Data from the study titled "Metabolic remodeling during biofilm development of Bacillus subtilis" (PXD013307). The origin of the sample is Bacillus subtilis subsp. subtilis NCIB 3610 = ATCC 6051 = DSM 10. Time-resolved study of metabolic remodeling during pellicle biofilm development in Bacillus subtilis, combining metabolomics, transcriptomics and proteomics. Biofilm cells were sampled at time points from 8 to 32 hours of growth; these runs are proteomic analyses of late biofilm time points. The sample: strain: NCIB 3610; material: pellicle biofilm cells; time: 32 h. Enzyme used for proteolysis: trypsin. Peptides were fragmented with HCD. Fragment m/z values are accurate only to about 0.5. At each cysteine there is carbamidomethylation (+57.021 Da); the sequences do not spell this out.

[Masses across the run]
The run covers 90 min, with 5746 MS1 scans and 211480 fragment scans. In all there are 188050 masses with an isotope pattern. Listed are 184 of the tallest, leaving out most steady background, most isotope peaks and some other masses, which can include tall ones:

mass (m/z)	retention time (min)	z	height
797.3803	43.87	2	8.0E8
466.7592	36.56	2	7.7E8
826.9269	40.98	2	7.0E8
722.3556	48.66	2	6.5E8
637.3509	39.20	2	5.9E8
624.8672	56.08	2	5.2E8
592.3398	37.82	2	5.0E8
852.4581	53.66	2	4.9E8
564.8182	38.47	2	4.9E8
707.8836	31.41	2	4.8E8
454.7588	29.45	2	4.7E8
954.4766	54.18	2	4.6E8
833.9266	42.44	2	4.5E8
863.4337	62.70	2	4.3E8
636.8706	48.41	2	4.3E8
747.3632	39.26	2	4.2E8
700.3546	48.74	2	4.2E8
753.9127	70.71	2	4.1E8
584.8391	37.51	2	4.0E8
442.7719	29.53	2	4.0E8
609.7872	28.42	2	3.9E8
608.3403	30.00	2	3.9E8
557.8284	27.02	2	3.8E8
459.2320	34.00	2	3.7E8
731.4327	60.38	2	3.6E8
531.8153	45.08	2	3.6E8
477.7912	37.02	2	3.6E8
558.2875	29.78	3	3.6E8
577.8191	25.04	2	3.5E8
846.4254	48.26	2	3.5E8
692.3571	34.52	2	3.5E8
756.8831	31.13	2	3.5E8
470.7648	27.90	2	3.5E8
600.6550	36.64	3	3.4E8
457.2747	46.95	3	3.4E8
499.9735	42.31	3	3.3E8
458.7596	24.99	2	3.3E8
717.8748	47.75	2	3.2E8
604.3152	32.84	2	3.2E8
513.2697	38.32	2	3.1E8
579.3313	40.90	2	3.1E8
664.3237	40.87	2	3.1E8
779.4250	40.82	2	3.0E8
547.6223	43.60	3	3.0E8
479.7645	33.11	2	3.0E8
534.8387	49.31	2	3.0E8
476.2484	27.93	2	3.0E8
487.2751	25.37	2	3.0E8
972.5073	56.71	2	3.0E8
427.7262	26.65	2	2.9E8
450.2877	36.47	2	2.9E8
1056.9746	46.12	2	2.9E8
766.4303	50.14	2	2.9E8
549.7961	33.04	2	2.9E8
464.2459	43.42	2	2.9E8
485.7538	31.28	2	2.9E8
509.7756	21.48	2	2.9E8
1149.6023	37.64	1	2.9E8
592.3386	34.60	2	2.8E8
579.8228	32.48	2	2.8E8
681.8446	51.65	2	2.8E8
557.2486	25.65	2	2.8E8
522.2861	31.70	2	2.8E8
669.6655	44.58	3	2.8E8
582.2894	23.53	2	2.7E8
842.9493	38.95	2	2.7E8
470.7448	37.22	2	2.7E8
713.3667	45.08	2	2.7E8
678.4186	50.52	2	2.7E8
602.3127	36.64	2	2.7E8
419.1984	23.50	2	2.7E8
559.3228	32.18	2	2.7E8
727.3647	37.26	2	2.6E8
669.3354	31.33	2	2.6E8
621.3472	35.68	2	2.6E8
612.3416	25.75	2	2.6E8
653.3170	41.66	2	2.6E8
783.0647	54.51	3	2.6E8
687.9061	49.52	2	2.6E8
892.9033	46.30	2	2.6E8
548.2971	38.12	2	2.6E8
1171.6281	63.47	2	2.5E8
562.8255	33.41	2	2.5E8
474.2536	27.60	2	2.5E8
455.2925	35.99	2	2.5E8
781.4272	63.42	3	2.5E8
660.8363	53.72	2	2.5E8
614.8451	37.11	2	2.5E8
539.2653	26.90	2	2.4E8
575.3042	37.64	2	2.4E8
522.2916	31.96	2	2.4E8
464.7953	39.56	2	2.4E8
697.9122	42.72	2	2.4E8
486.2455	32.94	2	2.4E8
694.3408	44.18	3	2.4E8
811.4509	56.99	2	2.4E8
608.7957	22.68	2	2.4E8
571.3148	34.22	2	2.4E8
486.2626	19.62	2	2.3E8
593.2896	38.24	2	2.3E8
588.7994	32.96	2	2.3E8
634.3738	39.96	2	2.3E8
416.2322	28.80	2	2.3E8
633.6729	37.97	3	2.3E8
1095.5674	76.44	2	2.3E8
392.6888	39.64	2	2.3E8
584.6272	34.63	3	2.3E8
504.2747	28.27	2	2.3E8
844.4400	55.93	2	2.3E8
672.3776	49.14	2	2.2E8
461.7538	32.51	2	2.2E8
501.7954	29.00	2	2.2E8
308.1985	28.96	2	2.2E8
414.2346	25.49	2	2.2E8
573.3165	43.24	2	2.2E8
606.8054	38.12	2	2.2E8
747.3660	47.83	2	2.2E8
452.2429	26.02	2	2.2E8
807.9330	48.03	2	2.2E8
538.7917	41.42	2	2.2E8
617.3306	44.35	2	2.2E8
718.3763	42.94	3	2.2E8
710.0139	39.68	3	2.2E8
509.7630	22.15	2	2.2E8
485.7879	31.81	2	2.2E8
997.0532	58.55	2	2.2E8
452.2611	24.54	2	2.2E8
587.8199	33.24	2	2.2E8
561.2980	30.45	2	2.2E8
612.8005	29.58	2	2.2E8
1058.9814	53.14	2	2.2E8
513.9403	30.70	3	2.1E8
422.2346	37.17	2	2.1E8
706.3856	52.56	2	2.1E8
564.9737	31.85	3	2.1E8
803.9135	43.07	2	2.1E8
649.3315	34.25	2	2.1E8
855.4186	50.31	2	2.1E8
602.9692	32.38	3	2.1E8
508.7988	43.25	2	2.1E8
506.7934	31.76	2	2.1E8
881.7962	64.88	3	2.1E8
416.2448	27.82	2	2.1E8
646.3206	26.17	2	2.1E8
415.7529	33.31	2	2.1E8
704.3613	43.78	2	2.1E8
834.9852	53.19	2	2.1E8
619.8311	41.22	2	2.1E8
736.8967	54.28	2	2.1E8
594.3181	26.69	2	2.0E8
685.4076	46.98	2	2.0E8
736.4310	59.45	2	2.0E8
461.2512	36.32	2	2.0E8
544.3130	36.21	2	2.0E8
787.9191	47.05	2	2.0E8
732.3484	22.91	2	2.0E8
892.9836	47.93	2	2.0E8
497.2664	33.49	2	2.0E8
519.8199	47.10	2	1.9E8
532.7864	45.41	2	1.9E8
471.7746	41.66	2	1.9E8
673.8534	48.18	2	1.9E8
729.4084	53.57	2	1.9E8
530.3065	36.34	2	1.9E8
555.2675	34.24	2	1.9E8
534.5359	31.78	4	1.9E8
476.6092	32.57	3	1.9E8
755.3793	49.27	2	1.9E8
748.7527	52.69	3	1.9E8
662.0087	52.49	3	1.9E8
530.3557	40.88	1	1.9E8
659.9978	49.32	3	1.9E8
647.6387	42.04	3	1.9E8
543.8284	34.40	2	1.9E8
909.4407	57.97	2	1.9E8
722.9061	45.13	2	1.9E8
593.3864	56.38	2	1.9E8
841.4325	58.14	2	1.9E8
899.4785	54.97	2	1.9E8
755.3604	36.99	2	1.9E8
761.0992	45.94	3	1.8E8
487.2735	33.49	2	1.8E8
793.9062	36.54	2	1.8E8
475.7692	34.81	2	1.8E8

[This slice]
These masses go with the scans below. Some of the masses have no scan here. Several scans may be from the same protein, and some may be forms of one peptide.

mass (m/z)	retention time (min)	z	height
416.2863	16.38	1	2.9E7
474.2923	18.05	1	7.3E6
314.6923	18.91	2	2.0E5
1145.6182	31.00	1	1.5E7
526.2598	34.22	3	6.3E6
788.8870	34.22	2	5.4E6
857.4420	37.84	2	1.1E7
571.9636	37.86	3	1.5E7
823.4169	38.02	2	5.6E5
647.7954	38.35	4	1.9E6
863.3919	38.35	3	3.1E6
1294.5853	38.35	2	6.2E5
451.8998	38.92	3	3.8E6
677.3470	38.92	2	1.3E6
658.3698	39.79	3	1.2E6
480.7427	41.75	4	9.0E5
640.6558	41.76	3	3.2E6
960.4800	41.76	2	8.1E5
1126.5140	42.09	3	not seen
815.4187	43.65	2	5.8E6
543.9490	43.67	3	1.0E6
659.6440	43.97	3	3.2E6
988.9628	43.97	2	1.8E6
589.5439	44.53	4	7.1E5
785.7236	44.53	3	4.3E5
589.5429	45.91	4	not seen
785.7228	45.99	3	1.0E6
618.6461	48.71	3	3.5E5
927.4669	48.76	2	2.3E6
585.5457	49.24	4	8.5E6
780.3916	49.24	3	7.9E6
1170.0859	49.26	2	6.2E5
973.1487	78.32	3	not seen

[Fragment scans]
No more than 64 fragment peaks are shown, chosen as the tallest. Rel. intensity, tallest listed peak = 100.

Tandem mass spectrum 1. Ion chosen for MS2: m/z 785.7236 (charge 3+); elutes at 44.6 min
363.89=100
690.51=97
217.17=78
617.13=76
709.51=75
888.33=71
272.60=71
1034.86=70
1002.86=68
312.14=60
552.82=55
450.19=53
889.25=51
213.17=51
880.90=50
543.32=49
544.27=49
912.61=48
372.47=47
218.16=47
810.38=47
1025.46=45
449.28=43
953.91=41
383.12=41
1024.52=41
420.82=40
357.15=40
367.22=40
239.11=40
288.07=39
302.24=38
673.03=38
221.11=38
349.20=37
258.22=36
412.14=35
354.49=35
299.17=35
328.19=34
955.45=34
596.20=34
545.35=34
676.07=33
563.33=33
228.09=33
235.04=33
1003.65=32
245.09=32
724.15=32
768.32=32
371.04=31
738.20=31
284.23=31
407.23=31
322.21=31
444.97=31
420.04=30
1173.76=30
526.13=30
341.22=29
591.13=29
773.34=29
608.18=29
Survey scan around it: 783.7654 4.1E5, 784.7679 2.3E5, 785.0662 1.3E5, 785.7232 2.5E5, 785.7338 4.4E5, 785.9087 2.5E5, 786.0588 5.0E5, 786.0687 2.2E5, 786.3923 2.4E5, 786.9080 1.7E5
Peak assignments: y3 +MAK at 349.20; y4 +T at 450.19; y5 +I at 563.33; y8 +PDI at 888.33; y14^2+ at 810.38; y16^2+ +GF at 912.61; y18^2+ +PF at 1034.86; b3 +TGE at 288.07; b17^2+ at 953.91; y7-H2O at 773.34; y8 M+1 at 889.25
Call: TGEPFGFM(ox)HYGVKPDIITMAK
Confidence: 0.90

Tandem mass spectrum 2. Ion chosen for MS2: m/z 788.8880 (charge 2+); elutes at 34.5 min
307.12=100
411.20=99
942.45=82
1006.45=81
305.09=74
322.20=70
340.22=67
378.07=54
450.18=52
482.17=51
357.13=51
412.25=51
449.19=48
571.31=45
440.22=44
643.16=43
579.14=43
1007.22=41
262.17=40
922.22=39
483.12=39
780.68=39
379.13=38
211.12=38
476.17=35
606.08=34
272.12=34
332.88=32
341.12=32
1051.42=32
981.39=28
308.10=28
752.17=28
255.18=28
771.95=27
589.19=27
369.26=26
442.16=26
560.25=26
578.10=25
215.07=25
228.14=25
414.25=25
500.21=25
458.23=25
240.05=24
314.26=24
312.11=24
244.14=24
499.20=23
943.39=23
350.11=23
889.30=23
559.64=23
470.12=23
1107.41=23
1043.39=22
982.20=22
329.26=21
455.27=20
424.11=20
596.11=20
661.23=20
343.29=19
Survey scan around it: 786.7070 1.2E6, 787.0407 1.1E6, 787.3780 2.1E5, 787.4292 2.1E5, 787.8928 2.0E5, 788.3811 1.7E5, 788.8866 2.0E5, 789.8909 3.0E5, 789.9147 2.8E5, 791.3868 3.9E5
Peak assignments: y2 +DK at 262.17; y4 +TL at 476.17; y5 +I at 589.19; b2 +WY at 350.11; b6 at 752.17; b7 +H at 889.30; y2-H2O at 244.14; y4-H2O at 458.23; a2 at 322.20; precursor-NH3^2+ at 780.68
Call: WYEESGHVITLDK
Confidence: 0.85

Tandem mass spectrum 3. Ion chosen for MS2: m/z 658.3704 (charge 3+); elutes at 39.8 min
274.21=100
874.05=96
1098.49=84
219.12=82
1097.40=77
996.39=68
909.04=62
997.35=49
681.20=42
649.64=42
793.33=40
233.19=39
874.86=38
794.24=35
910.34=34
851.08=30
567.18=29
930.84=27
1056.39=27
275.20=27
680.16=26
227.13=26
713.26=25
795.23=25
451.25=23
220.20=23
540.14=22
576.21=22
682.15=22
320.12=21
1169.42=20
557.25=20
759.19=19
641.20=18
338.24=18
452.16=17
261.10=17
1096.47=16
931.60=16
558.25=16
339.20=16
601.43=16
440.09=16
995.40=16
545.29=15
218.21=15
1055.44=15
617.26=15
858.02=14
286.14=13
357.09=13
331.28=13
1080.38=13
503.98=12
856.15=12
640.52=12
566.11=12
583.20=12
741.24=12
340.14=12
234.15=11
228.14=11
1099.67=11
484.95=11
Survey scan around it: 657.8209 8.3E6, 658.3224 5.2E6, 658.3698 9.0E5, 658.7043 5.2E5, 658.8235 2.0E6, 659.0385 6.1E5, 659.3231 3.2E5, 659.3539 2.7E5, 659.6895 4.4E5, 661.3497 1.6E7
Peak assignments: y2 +VR at 274.21; y5 +VGD at 545.29; y7 +PA at 713.26; y16^2+ at 874.05; y16^3+ at 583.20; y17^2+ +L at 930.84; b2 +LL at 227.13; b15^2+ at 793.33
Call: LLGELQALREHPAVGDVR
Confidence: 0.90

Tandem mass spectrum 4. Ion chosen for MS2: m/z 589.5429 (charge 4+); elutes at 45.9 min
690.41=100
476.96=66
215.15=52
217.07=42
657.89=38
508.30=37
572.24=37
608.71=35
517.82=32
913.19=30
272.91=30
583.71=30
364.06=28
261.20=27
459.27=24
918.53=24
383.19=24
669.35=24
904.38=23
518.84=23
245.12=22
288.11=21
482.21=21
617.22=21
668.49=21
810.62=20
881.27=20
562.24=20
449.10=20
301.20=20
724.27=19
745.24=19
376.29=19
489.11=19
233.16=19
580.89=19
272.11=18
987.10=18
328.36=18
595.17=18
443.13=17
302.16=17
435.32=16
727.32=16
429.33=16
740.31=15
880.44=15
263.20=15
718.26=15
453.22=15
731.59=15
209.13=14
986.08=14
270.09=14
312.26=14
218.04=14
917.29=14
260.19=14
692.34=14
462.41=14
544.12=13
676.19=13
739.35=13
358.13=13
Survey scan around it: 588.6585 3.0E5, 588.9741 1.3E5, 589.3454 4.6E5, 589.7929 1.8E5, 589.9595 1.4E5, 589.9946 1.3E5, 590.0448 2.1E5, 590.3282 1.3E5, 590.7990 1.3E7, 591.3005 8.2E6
Peak assignments: y6 at 692.34; y8 +PD at 904.38; y11^2+ +GVK at 595.17; y13^2+ +HY at 745.24; y14^2+ +M at 810.62; y16^3+ +GF at 608.71; y17^2+ +F at 986.08; y17^3+ at 657.89; y18^3+ +P at 690.41; b3 +TGE at 288.11; b3-H2O at 270.09; a3 at 260.19
Call: TGEPFGFMHYGVKPDIITM(ox)AK
Confidence: 0.90

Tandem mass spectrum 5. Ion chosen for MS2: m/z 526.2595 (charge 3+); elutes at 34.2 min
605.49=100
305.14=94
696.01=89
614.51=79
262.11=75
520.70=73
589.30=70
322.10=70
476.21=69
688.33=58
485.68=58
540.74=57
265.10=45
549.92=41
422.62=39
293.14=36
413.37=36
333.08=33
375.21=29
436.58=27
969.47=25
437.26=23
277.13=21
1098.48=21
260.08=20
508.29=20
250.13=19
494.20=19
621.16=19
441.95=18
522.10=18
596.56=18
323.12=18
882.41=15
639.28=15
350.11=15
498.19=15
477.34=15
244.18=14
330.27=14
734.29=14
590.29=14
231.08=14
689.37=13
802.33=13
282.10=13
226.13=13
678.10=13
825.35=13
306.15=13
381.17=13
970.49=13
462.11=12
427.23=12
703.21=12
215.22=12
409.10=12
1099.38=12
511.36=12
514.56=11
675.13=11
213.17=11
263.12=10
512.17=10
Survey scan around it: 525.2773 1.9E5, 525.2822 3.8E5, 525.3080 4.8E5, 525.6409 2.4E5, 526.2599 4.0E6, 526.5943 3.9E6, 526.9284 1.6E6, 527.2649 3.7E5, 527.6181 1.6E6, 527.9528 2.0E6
Same neutral mass as scan 2, in a different charge state and at about the same time. Shared peaks include that scan's b2, y2, y4 and y5.
Peak assignments: y2 +DK at 262.11; y3 +L at 375.21; y4 +T at 476.21; y5 +I at 589.30; y6 +V at 688.33; y7 +H at 825.35; y7^2+ at 413.37; y8 +G at 882.41; y8^2+ at 441.95; y9 +S at 969.47; y10 +E at 1098.48; y10^2+ at 549.92; y11^2+ +E at 614.51; y12^2+ +Y at 696.01; b2 +WY at 350.11; a2 at 322.10; y9^2+ or b8-H2O^2+ at 485.68; y4 M+1 at 477.34; y5 M+1 at 590.29; y6 M+1 at 689.37; y9 M+1 at 970.49; y10 M+1 at 1099.38
Call: WYEESGHVITLDK
Confidence: 0.99

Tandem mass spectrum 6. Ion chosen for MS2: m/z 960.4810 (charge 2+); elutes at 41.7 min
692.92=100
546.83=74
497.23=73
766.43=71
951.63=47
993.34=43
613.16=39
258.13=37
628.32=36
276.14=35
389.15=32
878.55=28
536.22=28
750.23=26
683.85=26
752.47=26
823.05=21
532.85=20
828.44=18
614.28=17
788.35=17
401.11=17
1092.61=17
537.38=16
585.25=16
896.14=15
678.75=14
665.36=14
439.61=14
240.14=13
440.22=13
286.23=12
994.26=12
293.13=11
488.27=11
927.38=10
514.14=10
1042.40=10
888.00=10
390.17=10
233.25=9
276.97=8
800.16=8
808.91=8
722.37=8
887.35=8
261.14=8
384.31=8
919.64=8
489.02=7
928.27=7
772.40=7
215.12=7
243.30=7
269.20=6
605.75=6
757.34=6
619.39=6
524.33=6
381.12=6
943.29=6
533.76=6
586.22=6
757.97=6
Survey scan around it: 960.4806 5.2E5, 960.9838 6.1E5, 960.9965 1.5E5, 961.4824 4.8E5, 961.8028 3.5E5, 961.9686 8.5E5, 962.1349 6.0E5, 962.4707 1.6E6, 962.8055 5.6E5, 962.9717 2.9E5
Peak assignments: y2 +EK at 276.14; y3 +L at 389.15; y4 +F at 536.22; y5 +E at 665.36; y6 +Y at 828.44; y7 +V at 927.38; y8 +D at 1042.40; y14^2+ at 896.14; b2 +ER at 286.23; b3 +D at 401.11; b4 +L at 514.14; b5 +V at 613.16; b6 +H at 750.23; b8 +QD at 993.34; b9 +V at 1092.61; b9^2+ at 546.83; b10^2+ +Y at 628.32; b11^2+ +E at 692.92; b12^2+ +F at 766.43; b13^2+ +L at 823.05; y13-H2O^2+ at 808.91; b2-NH3 at 269.20; a2 at 258.13; a5 at 585.25; a6 at 722.37; b4-NH3 or b8^2+ at 497.23; b7 or b14-H2O^2+ at 878.55; precursor-H2O^2+ at 951.63; y3 M+1 at 390.17; b5 M+1 at 614.28; y7 M+1 at 928.27; b8 M+1 at 994.26
Call: ERDLVHQDVYEFLEK
Confidence: 0.99

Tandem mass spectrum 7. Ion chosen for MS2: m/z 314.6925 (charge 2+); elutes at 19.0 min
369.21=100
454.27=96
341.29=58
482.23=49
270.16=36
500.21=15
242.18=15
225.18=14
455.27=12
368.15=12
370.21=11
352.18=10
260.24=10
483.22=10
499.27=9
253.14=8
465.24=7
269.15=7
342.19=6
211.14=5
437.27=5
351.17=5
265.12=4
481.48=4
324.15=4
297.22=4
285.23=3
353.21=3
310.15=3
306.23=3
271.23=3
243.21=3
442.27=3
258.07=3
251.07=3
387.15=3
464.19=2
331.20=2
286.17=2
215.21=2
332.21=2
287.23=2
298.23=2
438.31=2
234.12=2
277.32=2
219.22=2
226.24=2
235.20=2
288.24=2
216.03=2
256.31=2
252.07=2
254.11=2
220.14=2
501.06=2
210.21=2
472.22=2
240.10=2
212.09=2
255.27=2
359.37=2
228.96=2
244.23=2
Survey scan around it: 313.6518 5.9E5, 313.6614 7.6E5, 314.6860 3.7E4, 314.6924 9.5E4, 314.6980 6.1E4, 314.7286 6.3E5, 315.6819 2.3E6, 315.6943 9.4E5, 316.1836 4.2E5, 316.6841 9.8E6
Peak assignments: none made
Call: unassigned

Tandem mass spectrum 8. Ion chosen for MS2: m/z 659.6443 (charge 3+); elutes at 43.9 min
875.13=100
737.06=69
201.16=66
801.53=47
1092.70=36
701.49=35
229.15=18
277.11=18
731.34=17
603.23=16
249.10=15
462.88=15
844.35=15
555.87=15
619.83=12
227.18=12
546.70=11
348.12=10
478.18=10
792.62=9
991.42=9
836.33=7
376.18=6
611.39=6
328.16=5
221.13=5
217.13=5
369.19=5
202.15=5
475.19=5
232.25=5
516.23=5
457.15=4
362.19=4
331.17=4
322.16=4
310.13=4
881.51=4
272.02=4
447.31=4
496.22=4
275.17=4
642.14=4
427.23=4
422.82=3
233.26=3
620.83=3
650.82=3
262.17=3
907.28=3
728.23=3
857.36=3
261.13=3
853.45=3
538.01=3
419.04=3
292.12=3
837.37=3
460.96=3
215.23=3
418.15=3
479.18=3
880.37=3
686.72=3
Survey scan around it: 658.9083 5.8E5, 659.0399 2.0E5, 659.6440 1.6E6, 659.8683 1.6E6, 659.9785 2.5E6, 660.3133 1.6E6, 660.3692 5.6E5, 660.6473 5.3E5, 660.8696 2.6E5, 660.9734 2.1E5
Peak assignments: y2 +FR at 322.16; y3 +R at 478.18; y6 +PYD at 853.45; y9^2+ +GEA at 555.87; y10^2+ +Q at 619.83; y11^2+ +Y at 701.49; y12^2+ +A at 737.06; y13^2+ +E at 801.53; y14^2+ +F at 875.13; b2 +DI at 229.15; b3 +F at 376.18; y9-H2O^2+ at 546.70; y13-H2O^2+ at 792.62; a2 at 201.16; a3 at 348.12; b8^2+ or y7^2+ at 462.88; y3 M+1 at 479.18
Call: DIFEAYQGEAPYDRFR
Confidence: 0.99

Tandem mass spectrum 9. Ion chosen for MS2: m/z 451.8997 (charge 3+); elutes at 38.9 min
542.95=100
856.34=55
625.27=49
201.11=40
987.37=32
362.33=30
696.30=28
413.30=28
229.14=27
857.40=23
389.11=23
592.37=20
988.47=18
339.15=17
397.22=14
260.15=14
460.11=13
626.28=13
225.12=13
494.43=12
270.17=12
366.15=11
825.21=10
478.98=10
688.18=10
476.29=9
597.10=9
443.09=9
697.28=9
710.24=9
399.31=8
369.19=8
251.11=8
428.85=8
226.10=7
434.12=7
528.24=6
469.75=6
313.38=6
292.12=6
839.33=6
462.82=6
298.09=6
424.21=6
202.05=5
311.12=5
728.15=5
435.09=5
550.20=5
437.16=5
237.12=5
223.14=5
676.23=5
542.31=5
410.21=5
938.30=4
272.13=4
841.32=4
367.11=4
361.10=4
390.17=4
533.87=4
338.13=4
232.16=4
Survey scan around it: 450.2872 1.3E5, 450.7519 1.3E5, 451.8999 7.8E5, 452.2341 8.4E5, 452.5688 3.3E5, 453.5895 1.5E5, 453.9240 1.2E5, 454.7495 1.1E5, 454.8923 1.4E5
Peak assignments: y2 +IK at 260.15; y3 +H at 397.22; y4 +M at 528.24; y5 +P at 625.27; y6 +A at 696.30; y7 +C at 856.34; y7^2+ at 428.85; y8 +M at 987.37; y8^2+ at 494.43; y9^2+ +P at 542.95; y9^3+ at 362.33; y10^2+ +V at 592.37; b3 +GIV at 270.17; y7-NH3 at 839.33; a4 at 339.15; y5 M+1 at 626.28; y6 M+1 at 697.28; y7 M+1 at 857.40; y8 M+1 at 988.47
Call: GIVPMCAPMHIK
Confidence: 0.99

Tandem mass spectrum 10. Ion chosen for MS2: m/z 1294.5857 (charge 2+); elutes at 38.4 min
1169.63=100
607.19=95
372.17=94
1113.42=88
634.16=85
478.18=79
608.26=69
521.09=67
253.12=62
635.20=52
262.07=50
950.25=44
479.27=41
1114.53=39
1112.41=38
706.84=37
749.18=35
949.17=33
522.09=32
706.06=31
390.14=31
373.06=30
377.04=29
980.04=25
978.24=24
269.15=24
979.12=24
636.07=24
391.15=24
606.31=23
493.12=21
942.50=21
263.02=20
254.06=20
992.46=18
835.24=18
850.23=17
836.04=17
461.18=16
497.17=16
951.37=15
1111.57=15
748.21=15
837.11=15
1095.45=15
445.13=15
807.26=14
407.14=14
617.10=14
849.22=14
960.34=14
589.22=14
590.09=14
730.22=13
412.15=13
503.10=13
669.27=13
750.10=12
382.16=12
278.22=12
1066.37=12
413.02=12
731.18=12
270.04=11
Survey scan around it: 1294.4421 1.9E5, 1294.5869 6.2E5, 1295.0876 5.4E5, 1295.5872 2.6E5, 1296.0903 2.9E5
Peak assignments: y2 +DK at 262.07; y3 +D at 377.04; y4 +T at 478.18; y5 +E at 607.19; y7 +EV at 835.24; y9 +YN at 1112.41; b2 +HD at 253.12; b3 +H at 390.14; b4 +M at 521.09; b5 +I at 634.16; b6 +N at 748.21; b7 +T at 849.22; b8 +E at 978.24; b4-H2O at 503.10; b6-H2O at 730.22; b8-H2O at 960.34; a4 at 493.12
Call: HDHMINTESANIIYNEVETDDK
Confidence: 0.99

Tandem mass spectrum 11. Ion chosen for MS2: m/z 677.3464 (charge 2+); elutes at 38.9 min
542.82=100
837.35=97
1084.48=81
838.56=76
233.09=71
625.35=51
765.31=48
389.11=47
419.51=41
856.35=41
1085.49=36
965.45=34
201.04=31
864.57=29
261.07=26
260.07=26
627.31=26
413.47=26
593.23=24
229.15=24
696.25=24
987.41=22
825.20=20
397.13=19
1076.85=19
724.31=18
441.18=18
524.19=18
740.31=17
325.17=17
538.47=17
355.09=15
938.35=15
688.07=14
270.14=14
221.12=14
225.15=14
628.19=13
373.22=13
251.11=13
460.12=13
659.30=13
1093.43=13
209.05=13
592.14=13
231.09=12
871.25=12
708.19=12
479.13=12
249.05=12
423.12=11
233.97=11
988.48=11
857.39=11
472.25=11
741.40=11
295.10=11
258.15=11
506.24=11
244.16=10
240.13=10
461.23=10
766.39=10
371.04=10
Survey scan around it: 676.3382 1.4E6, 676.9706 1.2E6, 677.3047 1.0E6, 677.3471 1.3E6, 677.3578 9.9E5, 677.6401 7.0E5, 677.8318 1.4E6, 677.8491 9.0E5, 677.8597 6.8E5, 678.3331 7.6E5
The same neutral mass as scan 9, at another charge and at about the same time. Recurring here: that scan's b3, y2, y3, y5, y6, y7, y8 and y9^2+.
Peak assignments: y2 +IK at 260.07; y3 +H at 397.13; y5 +PM at 625.35; y6 +A at 696.25; y7 +C at 856.35; y8 +M at 987.41; y9 +P at 1084.48; y9^2+ at 542.82; b3 +GIV at 270.14; y7 M+1 at 857.39; y8 M+1 at 988.48; y9 M+1 at 1085.49
Call: GIVPMCAPMHIK
Confidence: 0.99

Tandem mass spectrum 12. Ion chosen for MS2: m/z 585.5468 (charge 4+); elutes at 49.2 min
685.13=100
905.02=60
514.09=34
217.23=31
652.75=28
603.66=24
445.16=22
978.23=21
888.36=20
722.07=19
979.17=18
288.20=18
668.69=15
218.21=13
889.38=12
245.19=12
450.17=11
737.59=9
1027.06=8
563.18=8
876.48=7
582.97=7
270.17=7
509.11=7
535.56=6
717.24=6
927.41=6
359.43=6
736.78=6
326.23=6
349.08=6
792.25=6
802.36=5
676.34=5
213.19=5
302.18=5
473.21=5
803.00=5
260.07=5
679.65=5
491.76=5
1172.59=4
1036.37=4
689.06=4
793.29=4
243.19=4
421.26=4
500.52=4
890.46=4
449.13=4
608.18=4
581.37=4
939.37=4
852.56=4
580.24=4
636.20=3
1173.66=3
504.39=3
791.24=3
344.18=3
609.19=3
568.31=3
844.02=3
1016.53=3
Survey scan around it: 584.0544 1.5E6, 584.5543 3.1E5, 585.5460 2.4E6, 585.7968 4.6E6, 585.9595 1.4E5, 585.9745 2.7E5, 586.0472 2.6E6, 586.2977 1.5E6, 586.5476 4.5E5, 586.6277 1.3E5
Compared with scan 4, the neutral mass is about 15.98 Da lighter. Recurring here: that scan's b3. Moved by the same mass, divided by the ion's charge: scan 4's y6 to 676.34, y8 to 888.36, y13^2+ to 736.78, y14^2+ to 802.36, y17^2+ to 978.23.
Peak assignments: y3 +MAK at 349.08; y4 +T at 450.17; y5 +I at 563.18; y6 +I at 676.34; y7 +D at 791.24; y8 +P at 888.36; y8^2+ at 445.16; y9 +K at 1016.53; y11 +GV at 1172.59; y12^2+ +Y at 668.69; y13^2+ +H at 736.78; y14^2+ +M at 802.36; y17^2+ +FGF at 978.23; y18^3+ +P at 685.13; b3 +TGE at 288.20; b5-H2O at 514.09; a3 at 260.07; b11-H2O^2+ or y16^3+ at 603.66; y8 M+1 at 889.38; y11 M+1 at 1173.66
Call: TGEPFGFMHYGVKPDIITMAK
Confidence: 0.99

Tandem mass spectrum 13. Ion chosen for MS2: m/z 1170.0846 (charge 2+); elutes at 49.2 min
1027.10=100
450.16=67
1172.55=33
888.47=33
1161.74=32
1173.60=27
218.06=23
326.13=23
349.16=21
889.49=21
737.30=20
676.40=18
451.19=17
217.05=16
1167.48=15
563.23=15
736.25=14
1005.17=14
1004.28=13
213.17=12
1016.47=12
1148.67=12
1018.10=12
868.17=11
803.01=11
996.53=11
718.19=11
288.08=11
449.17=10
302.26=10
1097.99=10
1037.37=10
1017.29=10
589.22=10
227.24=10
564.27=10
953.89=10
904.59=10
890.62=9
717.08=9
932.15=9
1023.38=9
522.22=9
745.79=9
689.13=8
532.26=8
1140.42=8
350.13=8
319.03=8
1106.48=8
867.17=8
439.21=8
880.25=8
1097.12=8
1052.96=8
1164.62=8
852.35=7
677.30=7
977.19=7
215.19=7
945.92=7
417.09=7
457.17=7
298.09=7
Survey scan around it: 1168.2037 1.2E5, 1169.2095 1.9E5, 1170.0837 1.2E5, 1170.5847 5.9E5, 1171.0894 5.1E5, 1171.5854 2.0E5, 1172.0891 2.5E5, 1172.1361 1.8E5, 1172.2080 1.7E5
The same neutral mass as scan 12, in a different charge state and at about the same time. Shared peaks include scan 12's b3, y3, y4, y5, y6, y8, y9 and y11.
Peak assignments: y2 +AK at 218.06; y3 +M at 349.16; y4 +T at 450.16; y5 +I at 563.23; y6 +I at 676.40; y8 +PD at 888.47; y9 +K at 1016.47; y11 +GV at 1172.55; y16^2+ at 904.59; b3 +TGE at 288.08; b5 +PF at 532.26; b6 +G at 589.22; b7 +F at 736.25; b9 +MH at 1004.28; b10 +Y at 1167.48; b20^2+ at 1097.12; b7-H2O at 718.19; y4 M+1 at 451.19; y6 M+1 at 677.30; y8 M+1 at 889.49; y11 M+1 at 1173.60
Call: TGEPFGFMHYGVKPDIITMAK
Confidence: 0.99

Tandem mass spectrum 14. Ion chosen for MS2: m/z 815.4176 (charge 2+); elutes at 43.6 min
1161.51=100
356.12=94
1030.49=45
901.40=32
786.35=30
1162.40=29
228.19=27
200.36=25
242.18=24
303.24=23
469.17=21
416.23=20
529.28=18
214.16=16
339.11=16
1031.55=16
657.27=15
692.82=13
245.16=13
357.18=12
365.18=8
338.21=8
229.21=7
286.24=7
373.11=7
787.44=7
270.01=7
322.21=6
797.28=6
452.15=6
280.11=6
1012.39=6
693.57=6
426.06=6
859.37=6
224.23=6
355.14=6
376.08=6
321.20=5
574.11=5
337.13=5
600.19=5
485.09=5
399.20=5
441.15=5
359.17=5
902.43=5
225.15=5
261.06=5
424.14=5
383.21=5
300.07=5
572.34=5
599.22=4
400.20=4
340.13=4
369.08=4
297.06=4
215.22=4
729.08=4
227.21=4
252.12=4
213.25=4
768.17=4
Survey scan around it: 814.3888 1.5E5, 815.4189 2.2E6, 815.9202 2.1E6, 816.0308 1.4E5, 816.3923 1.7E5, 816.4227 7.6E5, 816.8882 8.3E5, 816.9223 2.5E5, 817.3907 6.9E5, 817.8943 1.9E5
Peak assignments: y2 +QR at 303.24; y3 +I at 416.23; y4 +L at 529.28; y5 +Q at 657.27; y6 +E at 786.35; y7 +D at 901.40; y8 +E at 1030.49; y9 +M at 1161.51; b2 +NL at 228.19; b3 +Q at 356.12; b4 +I at 469.17; b5 +M at 600.19; y3-NH3 at 399.20; y8-H2O at 1012.39; y11-H2O^2+ at 692.82; b3-H2O at 338.21; b3-NH3 at 339.11; b4-NH3 at 452.15; a4 at 441.15; b3 M+1 at 357.18; y6 M+1 at 787.44; y7 M+1 at 902.43; y8 M+1 at 1031.55; y9 M+1 at 1162.40
Call: NLQIMEDEQLIQR
Confidence: 0.99

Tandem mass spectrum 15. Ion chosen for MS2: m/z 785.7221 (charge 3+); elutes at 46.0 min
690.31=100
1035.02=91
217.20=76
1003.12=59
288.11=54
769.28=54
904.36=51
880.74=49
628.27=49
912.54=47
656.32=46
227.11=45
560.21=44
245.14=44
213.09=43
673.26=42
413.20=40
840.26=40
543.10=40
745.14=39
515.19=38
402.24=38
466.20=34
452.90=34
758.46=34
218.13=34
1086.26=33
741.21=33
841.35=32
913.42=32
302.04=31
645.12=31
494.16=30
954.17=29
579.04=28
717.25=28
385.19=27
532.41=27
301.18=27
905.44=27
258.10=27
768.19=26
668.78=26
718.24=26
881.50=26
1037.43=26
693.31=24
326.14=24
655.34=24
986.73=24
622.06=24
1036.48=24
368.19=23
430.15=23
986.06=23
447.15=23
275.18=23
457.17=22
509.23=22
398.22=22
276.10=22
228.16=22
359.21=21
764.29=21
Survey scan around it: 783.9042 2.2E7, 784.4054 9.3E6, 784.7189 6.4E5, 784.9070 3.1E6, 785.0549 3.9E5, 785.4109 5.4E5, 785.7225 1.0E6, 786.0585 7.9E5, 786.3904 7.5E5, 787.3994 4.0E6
Same neutral mass as scan 4, in a different charge state and at about the same time. Recurring here: scan 4's b3, y8, y13^2+, y17^2+ and y18^3+.
Peak assignments: y4 at 466.20; y5 +I at 579.04; y8 +PDI at 904.36; y8^2+ at 452.90; y13^2+ at 745.14; y16^2+ +GFM at 912.54; y17^2+ +F at 986.06; y18^2+ +P at 1035.02; y18^3+ at 690.31; b3 +TGE at 288.11; b4 +P at 385.19; b5 +F at 532.41; y8 M+1 at 905.44
Call: TGEPFGFMHYGVKPDIITM(ox)AK
Confidence: 0.90

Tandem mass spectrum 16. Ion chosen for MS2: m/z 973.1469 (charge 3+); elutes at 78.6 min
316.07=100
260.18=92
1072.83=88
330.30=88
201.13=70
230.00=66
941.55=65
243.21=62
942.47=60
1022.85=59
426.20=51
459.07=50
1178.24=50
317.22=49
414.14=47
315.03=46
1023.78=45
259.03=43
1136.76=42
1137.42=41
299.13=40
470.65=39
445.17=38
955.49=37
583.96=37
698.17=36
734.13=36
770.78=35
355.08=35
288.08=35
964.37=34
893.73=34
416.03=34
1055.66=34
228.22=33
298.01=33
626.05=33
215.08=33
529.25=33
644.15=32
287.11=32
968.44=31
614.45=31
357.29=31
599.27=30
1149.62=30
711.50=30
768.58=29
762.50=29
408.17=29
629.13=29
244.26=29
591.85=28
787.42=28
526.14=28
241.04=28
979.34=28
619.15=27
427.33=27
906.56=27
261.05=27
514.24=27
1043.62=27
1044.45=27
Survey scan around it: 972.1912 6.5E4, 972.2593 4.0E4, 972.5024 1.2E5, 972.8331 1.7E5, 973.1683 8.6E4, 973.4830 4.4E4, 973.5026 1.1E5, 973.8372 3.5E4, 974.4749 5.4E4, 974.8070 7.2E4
Peak assignments: none made
Call: unidentified

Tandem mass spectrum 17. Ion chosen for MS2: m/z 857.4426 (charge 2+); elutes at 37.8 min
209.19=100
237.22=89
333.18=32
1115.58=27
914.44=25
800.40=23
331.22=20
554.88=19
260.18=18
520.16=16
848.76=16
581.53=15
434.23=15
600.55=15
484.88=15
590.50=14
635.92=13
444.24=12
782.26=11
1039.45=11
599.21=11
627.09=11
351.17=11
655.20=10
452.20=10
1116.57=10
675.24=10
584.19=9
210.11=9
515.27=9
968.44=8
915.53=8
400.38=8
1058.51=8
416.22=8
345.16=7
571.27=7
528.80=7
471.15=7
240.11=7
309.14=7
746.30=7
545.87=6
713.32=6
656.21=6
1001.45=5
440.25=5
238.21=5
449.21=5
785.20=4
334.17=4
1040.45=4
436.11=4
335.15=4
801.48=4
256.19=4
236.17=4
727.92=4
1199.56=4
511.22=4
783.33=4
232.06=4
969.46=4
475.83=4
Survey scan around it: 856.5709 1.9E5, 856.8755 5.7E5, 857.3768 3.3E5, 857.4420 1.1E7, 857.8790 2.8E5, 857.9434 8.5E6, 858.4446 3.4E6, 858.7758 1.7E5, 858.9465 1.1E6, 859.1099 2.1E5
Peak assignments: y2 +LK at 260.18; y3 +A at 331.22; y4 +L at 444.24; y5 +A at 515.27; y6 +C at 675.24; y7 +A at 746.30; y9 +PA at 914.44; y10 +S at 1001.45; y11 +G at 1058.51; y12 +G at 1115.58; b2 +HV at 237.22; b3 +N at 351.17; b4 +T at 452.20; b5 +F at 599.21; b7 +GG at 713.32; b8 +S at 800.40; b10 +PA at 968.44; b10^2+ at 484.88; b11 +A at 1039.45; b12 +C at 1199.56; b13^2+ +A at 635.92; b3-H2O at 333.18; b4-H2O at 434.23; b8-H2O at 782.26; a2 at 209.19; a5 at 571.27; b8 M+1 at 801.48; y9 M+1 at 915.53; b10 M+1 at 969.46; y12 M+1 at 1116.57
Call: HVNTFGGSPAACALALK
Confidence: 0.99

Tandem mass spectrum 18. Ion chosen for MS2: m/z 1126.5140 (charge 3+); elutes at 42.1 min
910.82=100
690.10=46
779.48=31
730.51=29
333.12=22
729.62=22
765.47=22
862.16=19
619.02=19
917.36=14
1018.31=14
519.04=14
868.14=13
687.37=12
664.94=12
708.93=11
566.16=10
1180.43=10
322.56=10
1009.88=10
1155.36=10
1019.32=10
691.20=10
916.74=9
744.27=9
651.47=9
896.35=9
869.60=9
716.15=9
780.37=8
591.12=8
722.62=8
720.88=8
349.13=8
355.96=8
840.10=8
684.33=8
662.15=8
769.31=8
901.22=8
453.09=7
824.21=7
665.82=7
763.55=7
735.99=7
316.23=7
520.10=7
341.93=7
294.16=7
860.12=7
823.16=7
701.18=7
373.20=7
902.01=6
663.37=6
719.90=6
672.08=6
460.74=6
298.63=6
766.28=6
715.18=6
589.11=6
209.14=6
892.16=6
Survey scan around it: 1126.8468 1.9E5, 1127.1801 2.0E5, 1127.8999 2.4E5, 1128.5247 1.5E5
Peak assignments: y2 +WK at 333.12; y3 +W at 519.04; y6 +PED at 860.12; y7 +G at 917.36; y8 +T at 1018.31; y9 +H at 1155.36; y11^2+ +LV at 684.33; y14^2+ +PEE at 862.16; y15^2+ +P at 910.82; y23^3+ at 896.35; b5 at 619.02; b6 +A at 690.10; b12^2+ at 701.18; b13^2+ +G at 729.62; b14^2+ +V at 779.48; b21^2+ at 1180.43; b6-H2O at 672.08; b7-H2O at 769.31; a3 at 294.16; a5 at 591.12; a6 at 662.15; b6 M+1 at 691.20; y8 M+1 at 1019.32
Call: GYTCHAPQYEGHGVPPEELVHTGPEDWWK with an M+1 precursor
Confidence: 0.99

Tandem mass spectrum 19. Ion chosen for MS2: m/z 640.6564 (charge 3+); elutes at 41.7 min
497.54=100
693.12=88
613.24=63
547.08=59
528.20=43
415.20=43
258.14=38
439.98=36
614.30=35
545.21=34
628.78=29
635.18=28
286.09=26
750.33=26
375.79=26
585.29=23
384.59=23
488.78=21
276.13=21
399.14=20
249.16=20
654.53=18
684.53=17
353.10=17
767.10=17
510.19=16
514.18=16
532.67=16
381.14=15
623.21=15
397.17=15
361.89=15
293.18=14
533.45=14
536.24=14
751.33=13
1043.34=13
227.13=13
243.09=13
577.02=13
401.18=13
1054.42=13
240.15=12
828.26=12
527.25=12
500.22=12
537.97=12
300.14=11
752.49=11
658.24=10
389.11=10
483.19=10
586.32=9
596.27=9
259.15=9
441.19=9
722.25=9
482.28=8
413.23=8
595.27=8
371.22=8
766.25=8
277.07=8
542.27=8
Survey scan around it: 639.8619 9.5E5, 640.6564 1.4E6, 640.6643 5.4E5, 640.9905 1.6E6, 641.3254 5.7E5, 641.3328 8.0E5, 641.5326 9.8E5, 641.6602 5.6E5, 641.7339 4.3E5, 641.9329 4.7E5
The same neutral mass as scan 6, in a different charge state and at about the same time. Recurring here: scan 6's b6, b9^2+, b11^2+, b12^2+, y2, y3, y4 and y6.
Peak assignments: y2 +EK at 276.13; y3 +L at 389.11; y4 +F at 536.24; y6 +YE at 828.26; y10^2+ at 654.53; b2 +ER at 286.09; b3 +D at 401.18; b4 +L at 514.18; b5 +V at 613.24; b6 +H at 750.33; b6^2+ at 375.79; b7^2+ +Q at 439.98; b8^2+ +D at 497.54; b9^2+ +V at 547.08; b11^2+ +YE at 693.12; b12^2+ +F at 766.25; y3-H2O at 371.22; b5-H2O at 595.27; b5-NH3 at 596.27; a2 at 258.14; b6 M+1 at 751.33
Call: ERDLVHQDVYEFLEK
Confidence: 0.99

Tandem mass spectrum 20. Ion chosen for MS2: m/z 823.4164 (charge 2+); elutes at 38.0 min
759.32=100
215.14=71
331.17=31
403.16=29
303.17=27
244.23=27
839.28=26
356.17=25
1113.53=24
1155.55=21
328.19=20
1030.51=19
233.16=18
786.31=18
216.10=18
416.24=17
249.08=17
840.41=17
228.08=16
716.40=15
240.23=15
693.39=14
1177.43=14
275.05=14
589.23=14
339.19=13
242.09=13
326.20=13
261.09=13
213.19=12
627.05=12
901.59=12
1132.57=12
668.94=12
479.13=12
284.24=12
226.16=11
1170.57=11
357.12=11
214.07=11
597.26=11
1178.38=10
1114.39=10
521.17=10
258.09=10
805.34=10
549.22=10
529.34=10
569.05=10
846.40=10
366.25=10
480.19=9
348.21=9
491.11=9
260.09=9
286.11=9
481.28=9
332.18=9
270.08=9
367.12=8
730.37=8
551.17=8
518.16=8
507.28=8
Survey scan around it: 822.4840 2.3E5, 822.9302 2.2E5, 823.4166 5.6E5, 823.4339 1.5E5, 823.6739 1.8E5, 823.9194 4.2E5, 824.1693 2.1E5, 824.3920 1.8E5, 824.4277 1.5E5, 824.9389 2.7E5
Against scan 14, this peptide measures about 16.00 Da heavier. Recurring here: that scan's b2, b3, y2, y3, y4, y6, y7 and y8. Moved by the same mass: scan 14's y9 to 1177.43.
Peak assignments: y2 +QR at 303.17; y3 +I at 416.24; y4 +L at 529.34; y6 +EQ at 786.31; y7 +D at 901.59; y8 +E at 1030.51; y9 +M(ox) at 1177.43; y9^2+ at 589.23; b2 +NL at 228.08; b3 +Q at 356.17; y2-NH3 at 286.11; b3-NH3 at 339.19; a3 at 328.19; y9 M+1 at 1178.38
Call: NLQIM(ox)EDEQLIQR
Confidence: 0.99

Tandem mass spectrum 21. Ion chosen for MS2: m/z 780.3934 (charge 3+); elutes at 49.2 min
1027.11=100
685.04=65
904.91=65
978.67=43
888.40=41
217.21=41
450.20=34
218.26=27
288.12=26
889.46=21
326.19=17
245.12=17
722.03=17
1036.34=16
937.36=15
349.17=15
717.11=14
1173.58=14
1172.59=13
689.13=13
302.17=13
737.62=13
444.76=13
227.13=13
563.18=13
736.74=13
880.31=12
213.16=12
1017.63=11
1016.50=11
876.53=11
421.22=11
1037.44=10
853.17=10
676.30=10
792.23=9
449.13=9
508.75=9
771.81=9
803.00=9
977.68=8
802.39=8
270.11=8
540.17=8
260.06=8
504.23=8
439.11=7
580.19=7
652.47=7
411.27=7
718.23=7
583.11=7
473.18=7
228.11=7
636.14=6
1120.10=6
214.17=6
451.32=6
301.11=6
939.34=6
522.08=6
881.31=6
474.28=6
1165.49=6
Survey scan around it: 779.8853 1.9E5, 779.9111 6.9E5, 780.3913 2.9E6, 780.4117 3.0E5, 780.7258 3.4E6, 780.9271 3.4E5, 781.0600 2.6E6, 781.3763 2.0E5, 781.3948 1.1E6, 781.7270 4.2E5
Same neutral mass as scan 12, at another charge and at about the same time. Shared peaks include scan 12's y6, y8, y8^2+, y9, y11, y13^2+, y14^2+ and y18^3+.
Peak assignments: y3 +MAK at 349.17; y4 +T at 450.20; y5 +I at 563.18; y6 +I at 676.30; y8 +PD at 888.40; y8^2+ at 444.76; y9 +K at 1016.50; y9^2+ at 508.75; y11 +GV at 1172.59; y13^2+ +HY at 736.74; y14^2+ +M at 802.39; y16^2+ +GF at 904.91; y18^3+ +PF at 685.04; b3 +TGE at 288.12; y18-H2O^2+ at 1017.63; b3-H2O at 270.11; a3 at 260.06; a5 at 504.23; y4 M+1 at 451.32; y8 M+1 at 889.46
Call: TGEPFGFMHYGVKPDIITMAK
Confidence: 0.99

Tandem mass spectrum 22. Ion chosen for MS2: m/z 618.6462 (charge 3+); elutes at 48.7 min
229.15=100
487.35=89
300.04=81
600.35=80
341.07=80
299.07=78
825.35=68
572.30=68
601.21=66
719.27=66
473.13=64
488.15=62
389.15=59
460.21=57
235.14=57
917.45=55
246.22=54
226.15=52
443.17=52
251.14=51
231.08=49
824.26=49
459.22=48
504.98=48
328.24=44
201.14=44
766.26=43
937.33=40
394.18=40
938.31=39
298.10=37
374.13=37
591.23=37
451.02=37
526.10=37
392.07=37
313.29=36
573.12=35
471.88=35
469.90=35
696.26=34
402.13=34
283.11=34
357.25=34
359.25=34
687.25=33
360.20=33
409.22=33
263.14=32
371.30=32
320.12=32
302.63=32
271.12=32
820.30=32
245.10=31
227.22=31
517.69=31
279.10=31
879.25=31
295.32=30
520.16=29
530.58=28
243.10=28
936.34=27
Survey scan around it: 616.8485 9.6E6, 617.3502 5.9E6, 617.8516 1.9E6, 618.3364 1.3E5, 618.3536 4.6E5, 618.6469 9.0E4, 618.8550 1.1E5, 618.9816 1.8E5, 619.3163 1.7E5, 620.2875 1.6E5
Peak assignments: y2 +AR at 246.22; y3 +Q at 374.13; y4 +V at 473.13; y5 +V at 572.30; y6 +F at 719.27; y7 +T at 820.30; y8 +P at 917.45; y8^2+ at 459.22; b2 +NN at 229.15; b3 +V at 328.24; b4 +D at 443.17; b6 +MI at 687.25; b8 +YS at 937.33; b9^2+ +P at 517.69; a2 at 201.14; a3 at 300.04
Call: NNVDMIYSPTFVVQAR
Confidence: 0.99

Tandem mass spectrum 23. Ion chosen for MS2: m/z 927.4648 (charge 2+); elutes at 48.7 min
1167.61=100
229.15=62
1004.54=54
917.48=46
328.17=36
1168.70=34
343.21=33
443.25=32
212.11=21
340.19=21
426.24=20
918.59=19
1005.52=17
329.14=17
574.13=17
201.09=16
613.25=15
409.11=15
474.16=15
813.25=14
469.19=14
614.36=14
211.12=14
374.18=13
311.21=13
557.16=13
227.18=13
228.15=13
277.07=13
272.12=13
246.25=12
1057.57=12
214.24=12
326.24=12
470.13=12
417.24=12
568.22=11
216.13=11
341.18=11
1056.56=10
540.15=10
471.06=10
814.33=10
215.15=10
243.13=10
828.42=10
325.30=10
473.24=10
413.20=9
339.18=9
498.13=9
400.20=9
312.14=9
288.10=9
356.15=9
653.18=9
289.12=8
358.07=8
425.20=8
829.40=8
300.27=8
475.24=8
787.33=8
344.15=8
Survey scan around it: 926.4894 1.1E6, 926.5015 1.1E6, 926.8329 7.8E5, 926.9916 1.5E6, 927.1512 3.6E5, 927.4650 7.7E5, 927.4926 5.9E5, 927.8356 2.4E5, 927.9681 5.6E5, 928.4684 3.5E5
Same neutral mass as scan 22, in a different charge state and at about the same time. Shared peaks include scan 22's b2, b3, b4, y2, y3, y4 and y8.
Peak assignments: y2 +AR at 246.25; y3 +Q at 374.18; y4 +V at 473.24; y8 at 917.48; y9 +S at 1004.54; y10 +Y at 1167.61; b2 +NN at 229.15; b3 +V at 328.17; b4 +D at 443.25; b5 +M at 574.13; y3-H2O at 356.15; b2-H2O at 211.12; b2-NH3 at 212.11; b3-NH3 at 311.21; b4-H2O at 425.20; b4-NH3 at 426.24; b5-NH3 at 557.16; a2 at 201.09; y9 M+1 at 1005.52; y10 M+1 at 1168.70
Call: NNVDMIYSPTFVVQAR
Confidence: 0.99

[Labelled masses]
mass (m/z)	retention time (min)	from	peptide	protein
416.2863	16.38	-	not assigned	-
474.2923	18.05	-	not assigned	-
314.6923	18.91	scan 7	not assigned	-
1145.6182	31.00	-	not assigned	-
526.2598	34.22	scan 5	WYEESGHVITLDK	est
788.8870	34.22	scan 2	WYEESGHVITLDK	est
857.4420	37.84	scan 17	HVNTFGGSPAACALALK	yhxA
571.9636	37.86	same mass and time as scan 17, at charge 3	HVNTFGGSPAACALALK	yhxA
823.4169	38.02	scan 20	NLQIM(ox)EDEQLIQR	yhxA
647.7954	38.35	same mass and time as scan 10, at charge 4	HDHMINTESANIIYNEVETDDK	est
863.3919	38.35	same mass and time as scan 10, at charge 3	HDHMINTESANIIYNEVETDDK	est
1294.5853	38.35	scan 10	HDHMINTESANIIYNEVETDDK	est
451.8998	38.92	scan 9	GIVPMCAPMHIK	est
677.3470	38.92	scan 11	GIVPMCAPMHIK	est
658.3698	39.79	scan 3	LLGELQALREHPAVGDVR	yhxA
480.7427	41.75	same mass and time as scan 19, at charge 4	ERDLVHQDVYEFLEK	est
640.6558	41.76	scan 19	ERDLVHQDVYEFLEK	est
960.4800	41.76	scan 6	ERDLVHQDVYEFLEK	est
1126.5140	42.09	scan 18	GYTCHAPQYEGHGVPPEELVHTGPEDWWK with an M+1 precursor	est
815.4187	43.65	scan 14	NLQIMEDEQLIQR	yhxA
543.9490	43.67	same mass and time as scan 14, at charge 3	NLQIMEDEQLIQR	yhxA
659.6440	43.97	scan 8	DIFEAYQGEAPYDRFR	yhxA
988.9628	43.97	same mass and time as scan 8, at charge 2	DIFEAYQGEAPYDRFR	yhxA
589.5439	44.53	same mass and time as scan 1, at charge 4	TGEPFGFM(ox)HYGVKPDIITMAK	yhxA
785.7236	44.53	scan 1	TGEPFGFM(ox)HYGVKPDIITMAK	yhxA
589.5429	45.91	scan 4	TGEPFGFMHYGVKPDIITM(ox)AK	yhxA
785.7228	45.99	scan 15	TGEPFGFMHYGVKPDIITM(ox)AK	yhxA
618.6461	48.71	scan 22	NNVDMIYSPTFVVQAR	est
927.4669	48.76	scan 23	NNVDMIYSPTFVVQAR	est
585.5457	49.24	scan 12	TGEPFGFMHYGVKPDIITMAK	yhxA
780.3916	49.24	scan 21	TGEPFGFMHYGVKPDIITMAK	yhxA
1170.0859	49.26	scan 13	TGEPFGFMHYGVKPDIITMAK	yhxA
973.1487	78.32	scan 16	not assigned	-

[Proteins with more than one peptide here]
- Scans 1, 3, 4, 8, 12, 13, 14, 15, 17, 20 and 21: 5 peptides of Uncharacterized aminotransferase YhxA (yhxA, P33189). These scans cover residues 263-283, 300-345 and 353-370 of its 450 residues.
- Scans 2, 5, 6, 9, 10, 11, 18, 19, 22 and 23: 6 peptides of Carboxylesterase (est, O32232). These scans cover residues 42-70, 110-121, 175-212 and 216-243 of its 246 residues.